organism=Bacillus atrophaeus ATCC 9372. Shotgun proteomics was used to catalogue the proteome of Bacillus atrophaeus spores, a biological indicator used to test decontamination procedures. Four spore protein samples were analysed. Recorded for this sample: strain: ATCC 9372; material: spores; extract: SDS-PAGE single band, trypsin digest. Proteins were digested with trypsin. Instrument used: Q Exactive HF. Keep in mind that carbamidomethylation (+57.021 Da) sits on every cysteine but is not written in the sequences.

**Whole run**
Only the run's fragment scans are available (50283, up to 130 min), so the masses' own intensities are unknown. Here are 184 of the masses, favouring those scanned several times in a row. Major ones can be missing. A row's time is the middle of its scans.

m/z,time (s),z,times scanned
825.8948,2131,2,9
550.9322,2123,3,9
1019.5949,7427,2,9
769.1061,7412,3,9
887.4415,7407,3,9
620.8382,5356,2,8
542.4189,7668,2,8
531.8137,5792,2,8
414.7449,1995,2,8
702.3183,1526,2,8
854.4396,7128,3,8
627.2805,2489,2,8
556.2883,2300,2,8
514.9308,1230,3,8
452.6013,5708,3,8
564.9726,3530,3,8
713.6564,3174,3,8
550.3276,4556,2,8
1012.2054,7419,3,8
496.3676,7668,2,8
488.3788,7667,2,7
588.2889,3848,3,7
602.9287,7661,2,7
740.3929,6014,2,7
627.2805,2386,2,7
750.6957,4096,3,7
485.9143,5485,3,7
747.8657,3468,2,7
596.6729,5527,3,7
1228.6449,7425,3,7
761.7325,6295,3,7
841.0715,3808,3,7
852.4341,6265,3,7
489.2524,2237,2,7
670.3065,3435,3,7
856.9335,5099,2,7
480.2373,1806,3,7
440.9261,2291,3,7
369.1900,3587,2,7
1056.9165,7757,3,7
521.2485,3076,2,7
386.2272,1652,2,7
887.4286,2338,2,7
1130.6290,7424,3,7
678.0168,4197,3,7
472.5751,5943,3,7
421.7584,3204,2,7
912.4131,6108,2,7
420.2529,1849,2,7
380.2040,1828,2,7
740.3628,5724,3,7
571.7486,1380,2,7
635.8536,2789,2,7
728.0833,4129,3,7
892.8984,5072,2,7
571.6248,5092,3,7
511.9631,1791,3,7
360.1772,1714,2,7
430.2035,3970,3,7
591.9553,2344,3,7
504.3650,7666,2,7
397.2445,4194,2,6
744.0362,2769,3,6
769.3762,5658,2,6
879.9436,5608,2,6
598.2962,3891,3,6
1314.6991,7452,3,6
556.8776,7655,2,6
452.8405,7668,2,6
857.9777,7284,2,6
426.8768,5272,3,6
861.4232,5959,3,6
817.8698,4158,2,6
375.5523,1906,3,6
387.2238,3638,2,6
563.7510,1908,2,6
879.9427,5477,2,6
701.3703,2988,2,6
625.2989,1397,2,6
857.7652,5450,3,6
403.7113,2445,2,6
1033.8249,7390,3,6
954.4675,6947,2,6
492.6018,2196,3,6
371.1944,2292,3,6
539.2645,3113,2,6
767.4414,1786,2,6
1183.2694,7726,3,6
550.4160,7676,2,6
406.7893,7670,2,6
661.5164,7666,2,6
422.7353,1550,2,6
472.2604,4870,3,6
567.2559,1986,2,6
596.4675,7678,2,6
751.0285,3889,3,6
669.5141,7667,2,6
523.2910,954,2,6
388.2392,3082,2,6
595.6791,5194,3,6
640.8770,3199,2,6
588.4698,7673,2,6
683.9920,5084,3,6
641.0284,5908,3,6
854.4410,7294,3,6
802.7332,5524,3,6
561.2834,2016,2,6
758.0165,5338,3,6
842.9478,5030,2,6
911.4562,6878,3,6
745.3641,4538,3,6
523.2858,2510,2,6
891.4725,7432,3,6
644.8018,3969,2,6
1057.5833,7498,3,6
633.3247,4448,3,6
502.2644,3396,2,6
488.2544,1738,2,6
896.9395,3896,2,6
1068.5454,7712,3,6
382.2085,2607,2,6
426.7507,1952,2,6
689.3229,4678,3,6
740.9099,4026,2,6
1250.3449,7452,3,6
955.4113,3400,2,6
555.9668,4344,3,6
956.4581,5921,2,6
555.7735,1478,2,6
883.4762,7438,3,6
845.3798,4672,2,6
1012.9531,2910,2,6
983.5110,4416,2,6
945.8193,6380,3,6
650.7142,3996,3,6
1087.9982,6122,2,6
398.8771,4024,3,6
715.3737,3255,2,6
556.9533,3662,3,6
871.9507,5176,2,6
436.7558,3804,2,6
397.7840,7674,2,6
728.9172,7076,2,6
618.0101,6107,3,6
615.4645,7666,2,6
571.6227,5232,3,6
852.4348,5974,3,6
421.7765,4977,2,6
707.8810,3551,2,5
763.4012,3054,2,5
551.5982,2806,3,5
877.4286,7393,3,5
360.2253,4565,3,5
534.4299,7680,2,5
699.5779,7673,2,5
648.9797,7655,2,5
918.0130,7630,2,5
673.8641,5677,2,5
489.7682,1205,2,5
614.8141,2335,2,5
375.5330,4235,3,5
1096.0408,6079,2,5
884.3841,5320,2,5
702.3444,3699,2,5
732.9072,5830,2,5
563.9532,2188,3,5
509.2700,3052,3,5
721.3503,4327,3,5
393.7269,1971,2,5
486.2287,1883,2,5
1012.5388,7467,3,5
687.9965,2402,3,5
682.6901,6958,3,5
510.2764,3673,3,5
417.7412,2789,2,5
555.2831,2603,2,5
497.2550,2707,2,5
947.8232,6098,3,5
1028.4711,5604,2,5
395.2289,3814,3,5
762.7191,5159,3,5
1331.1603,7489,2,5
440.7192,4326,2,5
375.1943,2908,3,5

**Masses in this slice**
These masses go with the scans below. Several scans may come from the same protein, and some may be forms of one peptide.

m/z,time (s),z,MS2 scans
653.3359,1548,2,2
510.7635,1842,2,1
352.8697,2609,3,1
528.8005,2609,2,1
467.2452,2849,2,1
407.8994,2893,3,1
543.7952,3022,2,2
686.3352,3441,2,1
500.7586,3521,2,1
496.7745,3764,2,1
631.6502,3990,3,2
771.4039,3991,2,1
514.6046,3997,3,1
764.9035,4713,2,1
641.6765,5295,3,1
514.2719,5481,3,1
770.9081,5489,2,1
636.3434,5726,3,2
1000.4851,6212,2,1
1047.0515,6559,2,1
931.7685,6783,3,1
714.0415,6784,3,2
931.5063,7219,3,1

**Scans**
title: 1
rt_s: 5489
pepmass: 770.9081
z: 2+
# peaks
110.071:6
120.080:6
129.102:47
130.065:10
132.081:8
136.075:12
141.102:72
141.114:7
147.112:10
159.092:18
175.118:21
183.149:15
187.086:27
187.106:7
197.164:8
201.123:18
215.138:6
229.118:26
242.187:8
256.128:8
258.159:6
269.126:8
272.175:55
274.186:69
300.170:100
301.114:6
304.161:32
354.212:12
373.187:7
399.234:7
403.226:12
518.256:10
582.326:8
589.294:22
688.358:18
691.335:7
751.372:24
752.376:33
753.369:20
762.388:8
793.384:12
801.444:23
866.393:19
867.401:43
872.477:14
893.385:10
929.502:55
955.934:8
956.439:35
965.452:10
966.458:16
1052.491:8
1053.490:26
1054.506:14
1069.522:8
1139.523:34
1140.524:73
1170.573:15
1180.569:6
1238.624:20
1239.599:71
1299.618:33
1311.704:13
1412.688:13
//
Peptide call: KIETIYNFIDER
Estimated confidence: 0.90
Fragment ions:
imm F: 120.08
imm Y: 136.08
y1: 175.12
b2: 242.19
y2: 304.16
p-NH3 2+: 762.39
y6: 793.38
y7: 956.44
y8-NH3: 1052.49
y8: 1069.52
y9: 1170.57
y10: 1299.62
y11: 1412.69
Likely interfering peptide: LWVSSVDYQADVR, charge 2, m/z 769.39; its peaks: y2 274.19, b2 300.17, b3 399.23, y6 751.37, y7 866.39, y10 1139.52

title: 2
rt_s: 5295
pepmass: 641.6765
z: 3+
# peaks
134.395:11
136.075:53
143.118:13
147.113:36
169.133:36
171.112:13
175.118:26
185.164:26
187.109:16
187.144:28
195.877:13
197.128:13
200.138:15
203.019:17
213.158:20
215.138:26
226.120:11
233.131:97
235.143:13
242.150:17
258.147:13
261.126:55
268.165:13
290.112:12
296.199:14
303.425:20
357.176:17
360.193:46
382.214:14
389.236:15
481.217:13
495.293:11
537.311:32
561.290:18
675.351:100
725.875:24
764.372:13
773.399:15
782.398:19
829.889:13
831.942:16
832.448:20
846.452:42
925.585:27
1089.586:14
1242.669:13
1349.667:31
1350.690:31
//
Peptide call: M(+15.99)LVITPYDKTAIGDIEK
Estimated confidence: 0.99
Fragment ions:
imm Y: 136.08
int. IG-CO: 143.12
y1: 147.11
int. IG: 171.11
int. LV-CO: 185.16
int. IT-CO: 187.14
b2-CH4SO: 197.13
int. LV: 213.16
int. IT: 215.14
a2: 233.13
int. AIG: 242.15
y2-H2O: 258.15
b2: 261.13
int. AIGD: 357.18
b3: 360.19
y3: 389.24
y5: 561.29
y12 2+: 675.35
y13 2+: 725.88
y14-H2O 2+: 773.40
y15 2+: 831.94
y15 2+ isotope: 832.45
y8: 846.45
y10: 1089.59

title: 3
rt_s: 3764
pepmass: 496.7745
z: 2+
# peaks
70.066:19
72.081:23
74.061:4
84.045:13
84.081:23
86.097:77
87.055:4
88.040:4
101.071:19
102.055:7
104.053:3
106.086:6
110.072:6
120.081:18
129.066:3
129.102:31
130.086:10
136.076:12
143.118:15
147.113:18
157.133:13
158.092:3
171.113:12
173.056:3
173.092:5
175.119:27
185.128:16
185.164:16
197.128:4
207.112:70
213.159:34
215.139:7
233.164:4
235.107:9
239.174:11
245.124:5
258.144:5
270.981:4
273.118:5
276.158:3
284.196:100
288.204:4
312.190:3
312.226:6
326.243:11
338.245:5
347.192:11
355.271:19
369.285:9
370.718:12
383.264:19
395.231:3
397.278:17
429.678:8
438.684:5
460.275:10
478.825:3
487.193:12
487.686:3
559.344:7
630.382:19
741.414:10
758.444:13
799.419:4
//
Peptide call: SFQAVLAEK
Estimated confidence: 0.99
Fragment ions:
imm V: 72.08
imm E-H2O: 84.05
imm K-NH3: 84.08
imm L/I: 86.10
imm Q: 101.07
imm E: 102.06
imm F: 120.08
y1-H2O: 129.10
y1-NH3: 130.09
y1: 147.11
a2: 207.11
b2: 235.11
y2-H2O: 258.14
y2: 276.16
int. AVL: 284.20
y3: 347.19
y7-H2O 2+: 370.72
y4: 460.28
y5: 559.34
y6: 630.38
y7-NH3: 741.41
y7: 758.44

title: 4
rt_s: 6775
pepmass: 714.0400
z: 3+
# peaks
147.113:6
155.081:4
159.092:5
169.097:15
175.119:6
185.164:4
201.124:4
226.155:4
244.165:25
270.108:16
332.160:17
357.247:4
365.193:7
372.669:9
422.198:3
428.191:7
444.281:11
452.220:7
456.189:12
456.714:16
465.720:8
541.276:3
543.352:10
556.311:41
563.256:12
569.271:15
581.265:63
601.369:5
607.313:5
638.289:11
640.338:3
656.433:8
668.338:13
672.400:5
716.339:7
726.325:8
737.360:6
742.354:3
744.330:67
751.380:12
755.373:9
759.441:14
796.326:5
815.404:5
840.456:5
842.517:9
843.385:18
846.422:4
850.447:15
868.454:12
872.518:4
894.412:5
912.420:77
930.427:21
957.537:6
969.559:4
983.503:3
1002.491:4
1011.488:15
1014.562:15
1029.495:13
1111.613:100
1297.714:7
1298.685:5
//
Peptide call: HGGLSEYVSVPGDWLVSLPK
Estimated confidence: 0.99
Fragment ions:
y1: 147.11
int. PG: 155.08
imm W: 159.09
int. LS: 201.12
y2-H2O: 226.16
y2: 244.17
int. PGD: 270.11
y3: 357.25
b4: 365.19
b7 2+: 372.67
b8 2+: 422.20
y4: 444.28
b5: 452.22
int. PGDW: 456.19
b9-H2O 2+: 456.71
b9 2+: 465.72
y5: 543.35
y10 2+: 556.31
b6-H2O: 563.26
int. PGDWL: 569.27
b6: 581.27
y6: 656.43
int. PGDWLV: 668.34
a7: 716.34
b7-H2O: 726.33
b7: 744.33
y7: 842.52
b9-H2O: 912.42
b9: 930.43
y8: 957.54
b10-H2O: 1011.49
y9: 1014.56
b10: 1029.50
y10: 1111.61
y12: 1297.71

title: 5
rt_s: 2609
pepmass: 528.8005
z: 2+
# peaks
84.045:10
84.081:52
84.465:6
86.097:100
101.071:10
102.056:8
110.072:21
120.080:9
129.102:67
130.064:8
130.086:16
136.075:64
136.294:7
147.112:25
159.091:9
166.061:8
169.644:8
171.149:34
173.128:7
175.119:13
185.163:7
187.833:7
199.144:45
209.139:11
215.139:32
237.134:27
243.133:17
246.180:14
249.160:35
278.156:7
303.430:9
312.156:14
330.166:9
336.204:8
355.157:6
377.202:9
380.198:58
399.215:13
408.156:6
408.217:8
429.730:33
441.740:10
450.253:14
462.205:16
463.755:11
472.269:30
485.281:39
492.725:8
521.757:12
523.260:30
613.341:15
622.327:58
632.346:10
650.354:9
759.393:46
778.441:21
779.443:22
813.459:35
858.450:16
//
Peptide call: VVVHVSNFR
Estimated confidence: 0.99
Fragment ions:
imm H: 110.07
imm F: 120.08
a2: 171.15
y1: 175.12
b2: 199.14
int. VVH: 336.20
y6 2+: 380.20
y7 2+: 429.73
b8 2+: 441.74
y4: 523.26
y5: 622.33
y6: 759.39
y7: 858.45

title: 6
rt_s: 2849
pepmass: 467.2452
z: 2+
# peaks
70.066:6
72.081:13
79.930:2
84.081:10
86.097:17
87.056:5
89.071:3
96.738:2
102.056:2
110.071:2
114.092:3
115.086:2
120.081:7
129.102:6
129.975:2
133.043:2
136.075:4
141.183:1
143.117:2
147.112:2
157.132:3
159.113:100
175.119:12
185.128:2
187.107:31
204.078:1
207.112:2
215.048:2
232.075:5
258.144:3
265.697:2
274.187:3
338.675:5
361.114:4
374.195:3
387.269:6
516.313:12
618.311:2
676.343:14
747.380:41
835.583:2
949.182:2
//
Peptide call: SVACELVR
Estimated confidence: 0.99
Fragment ions:
imm V: 72.08
imm L/I: 86.10
imm E: 102.06
imm C(cam): 133.04
a2: 159.11
y1: 175.12
b2: 187.11
int. AC-CO: 204.08
int. AC: 232.08
b3: 258.14
y2: 274.19
y5 2+: 338.68
int. ACE: 361.11
y6 2+: 374.20
y3: 387.27
y4: 516.31
y5: 676.34
y6: 747.38

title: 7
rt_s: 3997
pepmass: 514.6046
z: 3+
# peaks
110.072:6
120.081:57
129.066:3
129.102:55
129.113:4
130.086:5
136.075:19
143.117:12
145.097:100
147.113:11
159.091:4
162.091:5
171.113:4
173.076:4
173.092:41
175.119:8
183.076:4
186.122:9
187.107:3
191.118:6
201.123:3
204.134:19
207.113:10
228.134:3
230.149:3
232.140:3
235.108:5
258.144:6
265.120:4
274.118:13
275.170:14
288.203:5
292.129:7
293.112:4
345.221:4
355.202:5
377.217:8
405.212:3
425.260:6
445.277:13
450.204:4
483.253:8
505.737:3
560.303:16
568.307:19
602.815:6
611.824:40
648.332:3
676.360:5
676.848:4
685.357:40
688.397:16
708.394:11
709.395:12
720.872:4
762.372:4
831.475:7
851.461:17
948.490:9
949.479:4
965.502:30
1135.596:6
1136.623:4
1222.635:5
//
Peptide call: TAFSGINYKDGLAGK
Estimated confidence: 0.99
Fragment ions:
imm F: 120.08
int. AG: 129.07
y1-H2O: 129.10
y1-NH3: 130.09
imm Y: 136.08
int. GI-CO: 143.12
a2: 145.10
y1: 147.11
int. GI: 171.11
b2: 173.09
y2-H2O: 186.12
y2-NH3: 187.11
y2: 204.13
int. FS-CO: 207.11
int. IN: 228.13
int. FS: 235.11
y3-NH3: 258.14
int. FSG-H2O: 274.12
y3: 275.17
int. FSG: 292.13
int. FSGI: 405.21
y5: 445.28
y9 2+: 483.25
y6: 560.30
y11 2+: 568.31
y12-H2O 2+: 602.82
y12 2+: 611.82
y13-H2O 2+: 676.36
y13-NH3 2+: 676.85
y13 2+: 685.36
y7: 688.40
y14 2+: 720.87
y8: 851.46
y9: 965.50
y11: 1135.60
y12: 1222.64

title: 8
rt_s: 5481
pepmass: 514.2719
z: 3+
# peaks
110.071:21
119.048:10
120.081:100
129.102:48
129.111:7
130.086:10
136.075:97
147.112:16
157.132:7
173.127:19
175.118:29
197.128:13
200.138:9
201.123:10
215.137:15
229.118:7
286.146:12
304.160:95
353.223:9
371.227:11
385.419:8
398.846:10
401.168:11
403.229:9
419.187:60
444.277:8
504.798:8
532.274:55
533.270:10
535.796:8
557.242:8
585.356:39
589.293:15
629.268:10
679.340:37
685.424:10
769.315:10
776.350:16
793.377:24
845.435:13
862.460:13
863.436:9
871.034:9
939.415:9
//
The same neutral mass as scan 1, at another charge and at about the same time. Shared peaks include scan 1's y1, y2 and y6.
Peptide call: KIETIYNFIDER
Estimated confidence: 0.99
Fragment ions:
imm F: 120.08
imm R: 129.11
imm Y: 136.08
y1: 175.12
int. TI-H2O: 197.13
int. ID-CO: 201.12
int. TI: 215.14
int. ID: 229.12
y2-H2O: 286.15
y2: 304.16
b3-H2O: 353.22
b3: 371.23
y3: 419.19
y4: 532.27
b5: 585.36
y5: 679.34
y6-NH3: 776.35
y6: 793.38
b7-NH3: 845.44
b7: 862.46
y7-NH3: 939.42

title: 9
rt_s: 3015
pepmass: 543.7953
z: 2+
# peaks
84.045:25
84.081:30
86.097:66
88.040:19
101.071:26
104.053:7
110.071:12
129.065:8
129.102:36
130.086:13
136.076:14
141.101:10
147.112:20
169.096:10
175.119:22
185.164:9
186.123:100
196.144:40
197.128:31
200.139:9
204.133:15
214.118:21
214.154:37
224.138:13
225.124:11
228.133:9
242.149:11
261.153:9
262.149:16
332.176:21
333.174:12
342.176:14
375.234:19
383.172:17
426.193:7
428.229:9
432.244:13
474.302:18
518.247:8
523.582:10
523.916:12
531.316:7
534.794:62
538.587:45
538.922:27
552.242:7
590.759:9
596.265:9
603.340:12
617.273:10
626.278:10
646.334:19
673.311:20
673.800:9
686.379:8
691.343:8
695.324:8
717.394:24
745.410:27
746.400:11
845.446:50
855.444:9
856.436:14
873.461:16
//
Peptide call: QLGANEVISR
Estimated confidence: 0.90
Fragment ions:
imm E-H2O: 84.05
imm L/I: 86.10
a1: 101.07
y1: 175.12
a2: 214.15
b2-H2O: 224.14
b2-NH3: 225.12
b2: 242.15
y2: 262.15
y3: 375.23
y4: 474.30
p-H2O 2+: 534.79
b6-NH3: 596.27
y5: 603.34
b7-NH3: 695.32
y6: 717.39
y8: 845.45

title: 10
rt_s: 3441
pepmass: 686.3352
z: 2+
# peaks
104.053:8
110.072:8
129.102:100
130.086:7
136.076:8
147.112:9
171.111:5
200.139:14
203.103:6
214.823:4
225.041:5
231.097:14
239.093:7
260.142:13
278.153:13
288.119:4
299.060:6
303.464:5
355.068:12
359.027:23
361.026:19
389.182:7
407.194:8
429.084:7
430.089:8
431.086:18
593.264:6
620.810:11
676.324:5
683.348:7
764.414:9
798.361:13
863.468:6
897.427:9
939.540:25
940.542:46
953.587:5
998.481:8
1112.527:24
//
Peptide call: MKNTVDYIEMK
Estimated confidence: 0.99
Fragment ions:
imm M: 104.05
y1-H2O: 129.10
y1-NH3: 130.09
imm Y: 136.08
y1: 147.11
b2: 260.14
y2: 278.15
y3-H2O: 389.18
y3: 407.19
y10 2+: 620.81
y5: 683.35
y6: 798.36
y7: 897.43
y8: 998.48
y9: 1112.53

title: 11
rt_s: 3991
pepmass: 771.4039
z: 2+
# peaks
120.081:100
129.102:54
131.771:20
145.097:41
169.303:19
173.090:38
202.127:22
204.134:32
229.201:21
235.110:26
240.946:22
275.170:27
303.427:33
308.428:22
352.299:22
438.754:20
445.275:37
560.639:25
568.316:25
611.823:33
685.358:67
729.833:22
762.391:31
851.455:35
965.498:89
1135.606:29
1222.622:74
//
Same neutral mass as scan 7, at another charge and at about the same time. Shared peaks include scan 7's y5, y8, y9, y11, y11 2+, y12, y12 2+ and y13 2+.
Peptide call: TAFSGINYKDGLAGK
Estimated confidence: 0.99
Fragment ions:
imm F: 120.08
y1-H2O: 129.10
a2: 145.10
b2: 173.09
y2: 204.13
y3: 275.17
y5: 445.28
y11 2+: 568.32
y12 2+: 611.82
y13 2+: 685.36
p-H2O 2+: 762.39
y8: 851.46
y9: 965.50
y11: 1135.61
y12: 1222.62

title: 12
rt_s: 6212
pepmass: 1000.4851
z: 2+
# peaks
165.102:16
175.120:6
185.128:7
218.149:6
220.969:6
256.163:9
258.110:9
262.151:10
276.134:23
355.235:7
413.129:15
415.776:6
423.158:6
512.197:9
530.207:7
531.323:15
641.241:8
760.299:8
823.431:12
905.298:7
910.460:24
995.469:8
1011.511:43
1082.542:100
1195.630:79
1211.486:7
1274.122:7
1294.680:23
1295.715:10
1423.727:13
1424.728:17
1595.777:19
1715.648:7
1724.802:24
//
Peptide call: FQEGDEVIATSYELGVSR
Estimated confidence: 0.99
Fragment ions:
y1: 175.12
int. IA: 185.13
int. QE: 258.11
y2: 262.15
b2: 276.13
y5: 531.32
y7: 823.43
y8: 910.46
y9: 1011.51
y10: 1082.54
y11: 1195.63
y12: 1294.68
y13: 1423.73
y13 isotope: 1424.73
y15: 1595.78
y16: 1724.80

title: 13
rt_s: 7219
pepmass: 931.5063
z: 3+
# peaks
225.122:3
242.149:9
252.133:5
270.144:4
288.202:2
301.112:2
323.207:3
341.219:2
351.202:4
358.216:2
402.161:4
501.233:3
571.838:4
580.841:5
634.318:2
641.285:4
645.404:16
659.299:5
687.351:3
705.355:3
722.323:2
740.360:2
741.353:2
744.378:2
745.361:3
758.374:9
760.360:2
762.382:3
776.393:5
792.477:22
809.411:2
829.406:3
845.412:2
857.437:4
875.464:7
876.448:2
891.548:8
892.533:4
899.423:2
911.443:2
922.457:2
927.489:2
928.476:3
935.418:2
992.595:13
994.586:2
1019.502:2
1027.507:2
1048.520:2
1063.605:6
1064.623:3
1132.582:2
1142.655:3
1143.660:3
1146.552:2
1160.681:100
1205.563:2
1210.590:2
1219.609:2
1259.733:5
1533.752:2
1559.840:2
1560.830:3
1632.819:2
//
Peptide call: IQYGGSVAVSGLTGGGEVPATVFPFILR
Estimated confidence: 0.99
Fragment ions:
b2-NH3: 225.12
b2: 242.15
int. PAT-H2O: 252.13
int. PAT: 270.14
y2: 288.20
int. GGGE: 301.11
y5 2+: 323.21
y10-H2O 2+: 571.84
y10 2+: 580.84
y5: 645.40
b7-H2O: 687.35
b7: 705.36
b8-H2O: 758.37
b8: 776.39
y6: 792.48
b9-H2O: 857.44
b9: 875.46
y7: 891.55
y8: 992.60
b11: 1019.50
b12: 1132.58
y10-H2O: 1142.66
y10-NH3: 1143.66
y10: 1160.68
y11: 1259.73
b17: 1533.75
y15: 1559.84
y15 isotope: 1560.83
b18: 1632.82

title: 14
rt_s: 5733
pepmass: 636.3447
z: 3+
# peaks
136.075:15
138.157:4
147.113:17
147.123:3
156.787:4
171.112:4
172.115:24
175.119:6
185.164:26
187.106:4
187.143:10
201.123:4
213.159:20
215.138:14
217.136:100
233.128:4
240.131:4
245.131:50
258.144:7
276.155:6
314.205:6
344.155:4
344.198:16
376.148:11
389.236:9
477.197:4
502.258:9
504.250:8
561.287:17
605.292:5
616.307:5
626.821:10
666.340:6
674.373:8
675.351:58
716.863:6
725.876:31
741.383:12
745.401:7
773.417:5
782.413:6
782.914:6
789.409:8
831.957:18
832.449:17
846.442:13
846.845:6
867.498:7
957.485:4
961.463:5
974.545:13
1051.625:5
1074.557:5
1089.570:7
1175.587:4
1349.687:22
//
Compared with scan 2, this peptide measures about 16.00 Da lighter. Recurring here: that scan's y1, y3, y5, y8, y10, y12 2+, y13 2+ and y15 2+. Shifted by that mass: that scan's b2 to 245.13, b3 to 344.20.
Peptide call: MLVITPYDKTAIGDIEK
Estimated confidence: 0.99
Fragment ions:
imm Y: 136.08
y1: 147.11
int. IG: 171.11
int. LV-CO: 185.16
int. IT-CO: 187.14
int. LV: 213.16
int. IT: 215.14
a2: 217.14
b2: 245.13
y2-H2O: 258.14
y2: 276.16
int. VIT: 314.21
b3: 344.20
int. PYD: 376.15
y3: 389.24
int. TPYD: 477.20
y5: 561.29
int. PYDKT: 605.29
y11 2+: 626.82
y12-H2O 2+: 666.34
y6: 674.37
y12 2+: 675.35
y13-H2O 2+: 716.86
y13 2+: 725.88
y7: 745.40
y14-H2O 2+: 773.42
y14 2+: 782.41
y14 2+ isotope: 782.91
y15 2+: 831.96
y8: 846.44
y9: 974.55
y10: 1089.57
y12: 1349.69

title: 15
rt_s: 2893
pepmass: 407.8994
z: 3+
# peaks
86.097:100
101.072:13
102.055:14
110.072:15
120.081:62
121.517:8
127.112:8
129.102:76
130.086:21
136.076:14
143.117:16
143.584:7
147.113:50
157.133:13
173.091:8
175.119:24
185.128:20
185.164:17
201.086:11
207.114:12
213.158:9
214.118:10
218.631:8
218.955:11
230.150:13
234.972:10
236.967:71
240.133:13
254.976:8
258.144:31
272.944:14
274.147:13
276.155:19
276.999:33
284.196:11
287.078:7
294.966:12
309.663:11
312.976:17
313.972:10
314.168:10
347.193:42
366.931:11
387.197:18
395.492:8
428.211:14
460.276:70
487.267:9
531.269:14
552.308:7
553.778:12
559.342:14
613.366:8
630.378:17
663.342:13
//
Against scan 3, this peptide measures about 229.14 Da heavier. Shared peaks include that scan's y1, y2, y3, y4, y5 and y6.
Peptide call: TKSFQAVLAEK
Estimated confidence: 0.99
Fragment ions:
imm L/I: 86.10
imm Q: 101.07
imm E: 102.06
imm F: 120.08
y1-H2O: 129.10
y1-NH3: 130.09
y1: 147.11
int. LA-CO: 157.13
int. AE-CO: 173.09
int. LA: 185.13
int. VL-CO: 185.16
int. AE: 201.09
int. VL: 213.16
b2: 230.15
y2-H2O: 258.14
y2: 276.16
int. AVL: 284.20
int. LAE: 314.17
y3: 347.19
y4: 460.28
y10-NH3 2+: 552.31
y5: 559.34
y6: 630.38
b6: 663.34

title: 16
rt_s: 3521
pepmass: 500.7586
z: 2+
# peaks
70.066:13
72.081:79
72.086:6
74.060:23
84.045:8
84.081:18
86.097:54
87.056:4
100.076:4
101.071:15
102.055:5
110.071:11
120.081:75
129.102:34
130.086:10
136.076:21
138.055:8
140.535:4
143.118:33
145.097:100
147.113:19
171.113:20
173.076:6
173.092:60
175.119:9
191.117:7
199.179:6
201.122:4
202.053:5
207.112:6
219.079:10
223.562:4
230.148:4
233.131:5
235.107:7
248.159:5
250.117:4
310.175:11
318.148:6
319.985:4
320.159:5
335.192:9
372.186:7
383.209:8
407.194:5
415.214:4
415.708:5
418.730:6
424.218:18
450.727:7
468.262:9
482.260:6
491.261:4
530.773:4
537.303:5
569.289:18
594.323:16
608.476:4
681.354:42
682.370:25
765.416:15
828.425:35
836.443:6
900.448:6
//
Relative to scan 7, this peptide measures about 541.29 Da lighter. The peaks in common include scan 7's b2 and y1. Shifted by that mass: scan 7's y8 to 310.18 (y2 here), y9 to 424.22 (y3 here), y12 to 681.35 (y6 here).
Peptide call: TAFSGINYK
Estimated confidence: 0.99
Fragment ions:
a1: 74.06
imm K-NH3: 84.08
imm L/I: 86.10
imm N: 87.06
imm F: 120.08
y1-H2O: 129.10
y1-NH3: 130.09
imm Y: 136.08
int. GI-CO: 143.12
a2: 145.10
y1: 147.11
int. GI: 171.11
b2: 173.09
int. FS-CO: 207.11
int. FS: 235.11
y2: 310.18
b3: 320.16
int. SGIN: 372.19
b4: 407.19
y3: 424.22
y4: 537.30
y5: 594.32
y6: 681.35
y7: 828.43

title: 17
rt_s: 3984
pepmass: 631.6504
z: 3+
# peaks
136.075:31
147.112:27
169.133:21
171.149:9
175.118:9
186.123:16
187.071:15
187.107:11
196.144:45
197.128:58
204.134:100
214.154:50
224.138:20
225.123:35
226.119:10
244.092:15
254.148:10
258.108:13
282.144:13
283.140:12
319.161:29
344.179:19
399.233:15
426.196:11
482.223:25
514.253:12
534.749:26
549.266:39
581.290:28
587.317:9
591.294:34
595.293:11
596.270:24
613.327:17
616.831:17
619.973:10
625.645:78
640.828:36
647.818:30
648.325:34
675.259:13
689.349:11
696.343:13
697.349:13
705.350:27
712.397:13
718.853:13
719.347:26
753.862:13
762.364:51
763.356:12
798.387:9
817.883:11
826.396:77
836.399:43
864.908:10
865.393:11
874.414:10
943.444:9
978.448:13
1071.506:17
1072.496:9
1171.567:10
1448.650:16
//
Peptide call: QLGANEVISREDVYDGK
Estimated confidence: 0.99
Fragment ions:
imm Y: 136.08
y1: 147.11
y2-H2O: 186.12
y2-NH3: 187.11
y2: 204.13
a2: 214.15
b2-H2O: 224.14
b2-NH3: 225.12
int. NE: 244.09
b3-NH3: 282.14
y3: 319.16
y4: 482.22
y9 2+: 534.75
y5: 581.29
y10 2+: 591.29
b6-NH3: 596.27
p-H2O 3+: 625.65
y11 2+: 640.83
b12-H2O 2+: 647.82
b12-H2O 2+ isotope: 648.33
y12-H2O 2+: 696.34
b13-H2O 2+: 697.35
y12 2+: 705.35
y13-NH3 2+: 753.86
y13 2+: 762.36
y15-NH3 2+: 817.88
y15 2+: 826.40
b15-H2O 2+: 836.40
b16-H2O 2+: 864.91
b16-NH3 2+: 865.39
y16-NH3 2+: 874.41

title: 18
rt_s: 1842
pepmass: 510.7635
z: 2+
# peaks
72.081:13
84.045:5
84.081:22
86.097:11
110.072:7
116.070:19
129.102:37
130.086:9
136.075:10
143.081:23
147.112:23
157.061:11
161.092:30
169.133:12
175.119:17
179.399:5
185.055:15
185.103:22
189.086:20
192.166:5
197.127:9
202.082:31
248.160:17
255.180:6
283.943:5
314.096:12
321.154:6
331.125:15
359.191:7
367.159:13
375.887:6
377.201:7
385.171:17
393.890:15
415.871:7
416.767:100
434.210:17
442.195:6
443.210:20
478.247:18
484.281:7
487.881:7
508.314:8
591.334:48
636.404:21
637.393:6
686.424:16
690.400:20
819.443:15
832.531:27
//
Peptide call: SNEVLTETK
Estimated confidence: 0.99
Fragment ions:
imm V: 72.08
imm E-H2O: 84.05
imm K-NH3: 84.08
imm L/I: 86.10
y1-H2O: 129.10
y1-NH3: 130.09
y1: 147.11
b2-NH3: 185.06
b2: 202.08
y2: 248.16
b3-NH3: 314.10
b3: 331.13
y3-H2O: 359.19
y3: 377.20
y4: 478.25
y5: 591.33
y6: 690.40
y7: 819.44

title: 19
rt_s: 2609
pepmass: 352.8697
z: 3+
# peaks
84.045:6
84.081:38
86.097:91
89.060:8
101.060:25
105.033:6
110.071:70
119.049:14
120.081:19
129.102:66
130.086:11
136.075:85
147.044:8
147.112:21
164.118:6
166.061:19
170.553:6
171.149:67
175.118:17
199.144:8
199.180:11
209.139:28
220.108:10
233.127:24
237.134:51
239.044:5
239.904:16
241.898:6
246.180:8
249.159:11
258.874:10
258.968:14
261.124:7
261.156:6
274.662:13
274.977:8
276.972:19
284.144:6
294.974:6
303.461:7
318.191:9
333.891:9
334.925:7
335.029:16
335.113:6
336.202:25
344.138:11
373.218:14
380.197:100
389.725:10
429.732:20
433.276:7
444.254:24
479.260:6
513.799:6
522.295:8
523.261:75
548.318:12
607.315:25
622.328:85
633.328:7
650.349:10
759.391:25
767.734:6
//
The same neutral mass as scan 5, in a different charge state and at about the same time. Shared peaks include that scan's b2, y1, y4, y5, y6, y6 2+ and y7 2+.
Peptide call: VVVHVSNFR
Estimated confidence: 0.99
Fragment ions:
imm H: 110.07
imm F: 120.08
a2: 171.15
y1: 175.12
b2: 199.14
int. VVH: 336.20
y6 2+: 380.20
y7 2+: 429.73
y8 2+: 479.26
y4: 523.26
y5: 622.33
y6: 759.39

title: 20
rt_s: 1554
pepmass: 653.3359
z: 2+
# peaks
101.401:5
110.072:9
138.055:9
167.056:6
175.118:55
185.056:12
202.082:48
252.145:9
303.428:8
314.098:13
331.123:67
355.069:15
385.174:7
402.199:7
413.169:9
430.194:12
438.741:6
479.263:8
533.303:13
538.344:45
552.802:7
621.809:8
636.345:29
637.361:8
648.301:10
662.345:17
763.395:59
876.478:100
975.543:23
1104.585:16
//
Against scan 18, this peptide measures about 285.14 Da heavier. The peaks in common include that scan's b2 and b3. Moved by the same mass: scan 18's y2 to 533.30 (y4 here), y3 to 662.35 (y5 here), y4 to 763.40 (y6 here), y5 to 876.48 (y7 here), y6 to 975.54 (y8 here).
Peptide call: SNEVLTETKER
Estimated confidence: 0.99
Fragment ions:
y1: 175.12
b2-NH3: 185.06
b2: 202.08
b3-NH3: 314.10
b3: 331.12
a4: 402.20
b4-NH3: 413.17
b4: 430.19
y7 2+: 438.74
y4: 533.30
y9 2+: 552.80
y5: 662.35
y6: 763.40
y7: 876.48
y8: 975.54
y9: 1104.59

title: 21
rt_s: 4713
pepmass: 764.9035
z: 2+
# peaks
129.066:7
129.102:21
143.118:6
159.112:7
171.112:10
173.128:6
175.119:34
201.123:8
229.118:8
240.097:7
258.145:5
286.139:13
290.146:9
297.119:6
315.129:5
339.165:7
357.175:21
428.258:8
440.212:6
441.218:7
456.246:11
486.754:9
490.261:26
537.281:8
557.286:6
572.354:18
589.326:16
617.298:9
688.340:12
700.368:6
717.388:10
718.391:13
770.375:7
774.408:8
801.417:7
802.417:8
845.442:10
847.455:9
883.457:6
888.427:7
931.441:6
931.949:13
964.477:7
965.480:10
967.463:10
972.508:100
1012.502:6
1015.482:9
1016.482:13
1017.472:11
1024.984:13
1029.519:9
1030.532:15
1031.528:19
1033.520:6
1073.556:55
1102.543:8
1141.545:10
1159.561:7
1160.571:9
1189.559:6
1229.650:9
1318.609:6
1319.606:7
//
Peptide call: ADLGVTPTSDGNIIR
Estimated confidence: 0.99
Fragment ions:
y1: 175.12
int. GVT: 258.15
int. DLG: 286.14
b4-H2O: 339.17
b4: 357.18
b5: 456.25
y9 2+: 486.75
y10 2+: 537.28
b6: 557.29
y5: 572.35
y7: 774.41
y9: 972.51
y10: 1073.56
y12: 1229.65
Likely interfering peptide: AGIDASTNQLESHYLAGGNVDR, charge 3, m/z 763.37; its peaks: b2 129.07, y2 290.15, y6 617.30, y7 688.34, y8 801.42, y9 964.48

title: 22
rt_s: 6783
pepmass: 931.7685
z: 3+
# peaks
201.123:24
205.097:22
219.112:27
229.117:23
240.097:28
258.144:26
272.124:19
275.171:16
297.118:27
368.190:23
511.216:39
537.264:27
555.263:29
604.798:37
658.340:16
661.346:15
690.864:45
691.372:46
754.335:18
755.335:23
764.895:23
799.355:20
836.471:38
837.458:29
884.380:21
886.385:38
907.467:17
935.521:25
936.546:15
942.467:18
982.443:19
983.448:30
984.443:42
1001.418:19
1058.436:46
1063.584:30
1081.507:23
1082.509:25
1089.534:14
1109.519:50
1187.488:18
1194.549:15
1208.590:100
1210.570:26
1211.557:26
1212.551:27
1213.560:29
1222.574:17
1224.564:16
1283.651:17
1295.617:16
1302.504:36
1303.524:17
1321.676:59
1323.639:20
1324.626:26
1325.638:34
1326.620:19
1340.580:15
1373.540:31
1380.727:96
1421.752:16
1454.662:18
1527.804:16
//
Peptide call: FGVYEDRLEVIVADEGDSFDFDQK
Estimated confidence: 0.99
Fragment ions:
b2: 205.10
y2-NH3: 258.14
y2: 275.17
y4: 537.26
b9 2+: 555.26
b10 2+: 604.80
b11 2+: 661.35
y6: 799.36
y7: 886.39
y8: 1001.42
y9: 1058.44
b9: 1109.52
y10: 1187.49
b10: 1208.59
y11: 1302.50
b11: 1321.68
y12: 1373.54

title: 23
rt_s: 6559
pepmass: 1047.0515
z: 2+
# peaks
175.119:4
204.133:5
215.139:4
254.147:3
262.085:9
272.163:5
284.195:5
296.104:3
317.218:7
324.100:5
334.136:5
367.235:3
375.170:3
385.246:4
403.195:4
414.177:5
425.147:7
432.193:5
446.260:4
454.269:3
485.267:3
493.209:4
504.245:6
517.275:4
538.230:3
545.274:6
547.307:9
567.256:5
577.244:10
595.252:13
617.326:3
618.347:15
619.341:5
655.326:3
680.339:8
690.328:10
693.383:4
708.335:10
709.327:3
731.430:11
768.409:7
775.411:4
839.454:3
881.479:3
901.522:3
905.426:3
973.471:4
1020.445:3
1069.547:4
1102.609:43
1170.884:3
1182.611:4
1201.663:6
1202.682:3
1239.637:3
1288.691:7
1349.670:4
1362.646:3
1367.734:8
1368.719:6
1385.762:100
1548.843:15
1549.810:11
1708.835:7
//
Peptide call: IGITCYPSVGGSGIIATELGK
Estimated confidence: 0.99
Fragment ions:
y2: 204.13
int. IT: 215.14
int. TC: 262.09
b3: 284.20
int. CY-CO: 296.10
y3: 317.22
int. CY: 324.10
b4-H2O: 367.24
int. ITC: 375.17
b4: 385.25
int. TCY: 425.15
int. GITC: 432.19
y4: 446.26
a5: 517.28
int. ITCY: 538.23
b5: 545.27
y5: 547.31
y6: 618.35
a6: 680.34
b6-H2O: 690.33
y15 2+: 693.38
b6: 708.34
y7: 731.43
y9: 901.52
b9-H2O: 973.47
y12: 1102.61
y13: 1201.66
y14: 1288.69
b14: 1362.65
y15-H2O: 1367.73
y15-NH3: 1368.72
y15: 1385.76
y16: 1548.84
y17: 1708.84

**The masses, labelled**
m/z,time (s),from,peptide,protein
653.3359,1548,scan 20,SNEVLTETKER,frr
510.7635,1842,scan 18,SNEVLTETK,frr
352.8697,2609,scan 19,VVVHVSNFR,N-acetyl-alpha-D-glucosaminyl L-malate synthase BshA (A0ABM5LXX0)
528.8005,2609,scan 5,VVVHVSNFR,N-acetyl-alpha-D-glucosaminyl L-malate synthase BshA (A0ABM5LXX0)
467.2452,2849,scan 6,SVACELVR,N-acetyl-alpha-D-glucosaminyl L-malate synthase BshA (A0ABM5LXX0)
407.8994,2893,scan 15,TKSFQAVLAEK,Oxidoreductase (A0ABM5LUQ6)
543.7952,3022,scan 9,QLGANEVISR,Oxidoreductase (A0ABM5LUQ6)
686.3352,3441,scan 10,MKNTVDYIEMK,rsbW
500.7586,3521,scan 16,TAFSGINYK,Oxidoreductase (A0ABM5LUQ6)
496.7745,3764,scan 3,SFQAVLAEK,Oxidoreductase (A0ABM5LUQ6)
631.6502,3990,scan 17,QLGANEVISREDVYDGK,Oxidoreductase (A0ABM5LUQ6)
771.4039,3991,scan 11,TAFSGINYKDGLAGK,Oxidoreductase (A0ABM5LUQ6)
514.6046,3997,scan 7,TAFSGINYKDGLAGK,Oxidoreductase (A0ABM5LUQ6)
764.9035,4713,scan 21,ADLGVTPTSDGNIIR,frr
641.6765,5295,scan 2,M(+15.99)LVITPYDKTAIGDIEK,frr
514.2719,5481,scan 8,KIETIYNFIDER,N-acetyl-alpha-D-glucosaminyl L-malate synthase BshA (A0ABM5LXX0)
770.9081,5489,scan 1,KIETIYNFIDER,N-acetyl-alpha-D-glucosaminyl L-malate synthase BshA (A0ABM5LXX0)
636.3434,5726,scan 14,MLVITPYDKTAIGDIEK,frr
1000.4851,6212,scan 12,FQEGDEVIATSYELGVSR,Oxidoreductase (A0ABM5LUQ6)
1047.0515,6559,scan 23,IGITCYPSVGGSGIIATELGK,N-acetyl-alpha-D-glucosaminyl L-malate synthase BshA (A0ABM5LXX0)
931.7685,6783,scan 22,FGVYEDRLEVIVADEGDSFDFDQK,rsbW
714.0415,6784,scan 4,HGGLSEYVSVPGDWLVSLPK,Oxidoreductase (A0ABM5LUQ6)
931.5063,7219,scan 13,IQYGGSVAVSGLTGGGEVPATVFPFILR,Oxidoreductase (A0ABM5LUQ6)

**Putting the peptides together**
- Scans 1, 5, 6, 8, 19 and 23: 4 peptides of N-acetyl-alpha-D-glucosaminyl L-malate synthase BshA (BATR1942_09095, A0ABM5LXX0). These scans cover residues 6-26, 168-179, 201-209 and 242-249 of its 377 residues.
- Scans 2, 14, 18, 20 and 21: 4 peptides of Ribosome-recycling factor (frr, A0ABM5LWC9). These scans cover residues 2-12, 64-80 and 85-99 of its 185 residues.
- Scans 3, 4, 7, 9, 11, 12, 13, 15, 16 and 17: 9 peptides of Oxidoreductase (BATR1942_02770, A0ABM5LUQ6). These scans cover residues 2-12, 38-52, 81-118, 193-209 and 237-264 of its 330 residues.
- Scans 10 and 22: 2 peptides of Serine-protein kinase RsbW (rsbW, A0ABN3ZH76). These scans cover residues 1-11 and 71-94 of its 160 residues.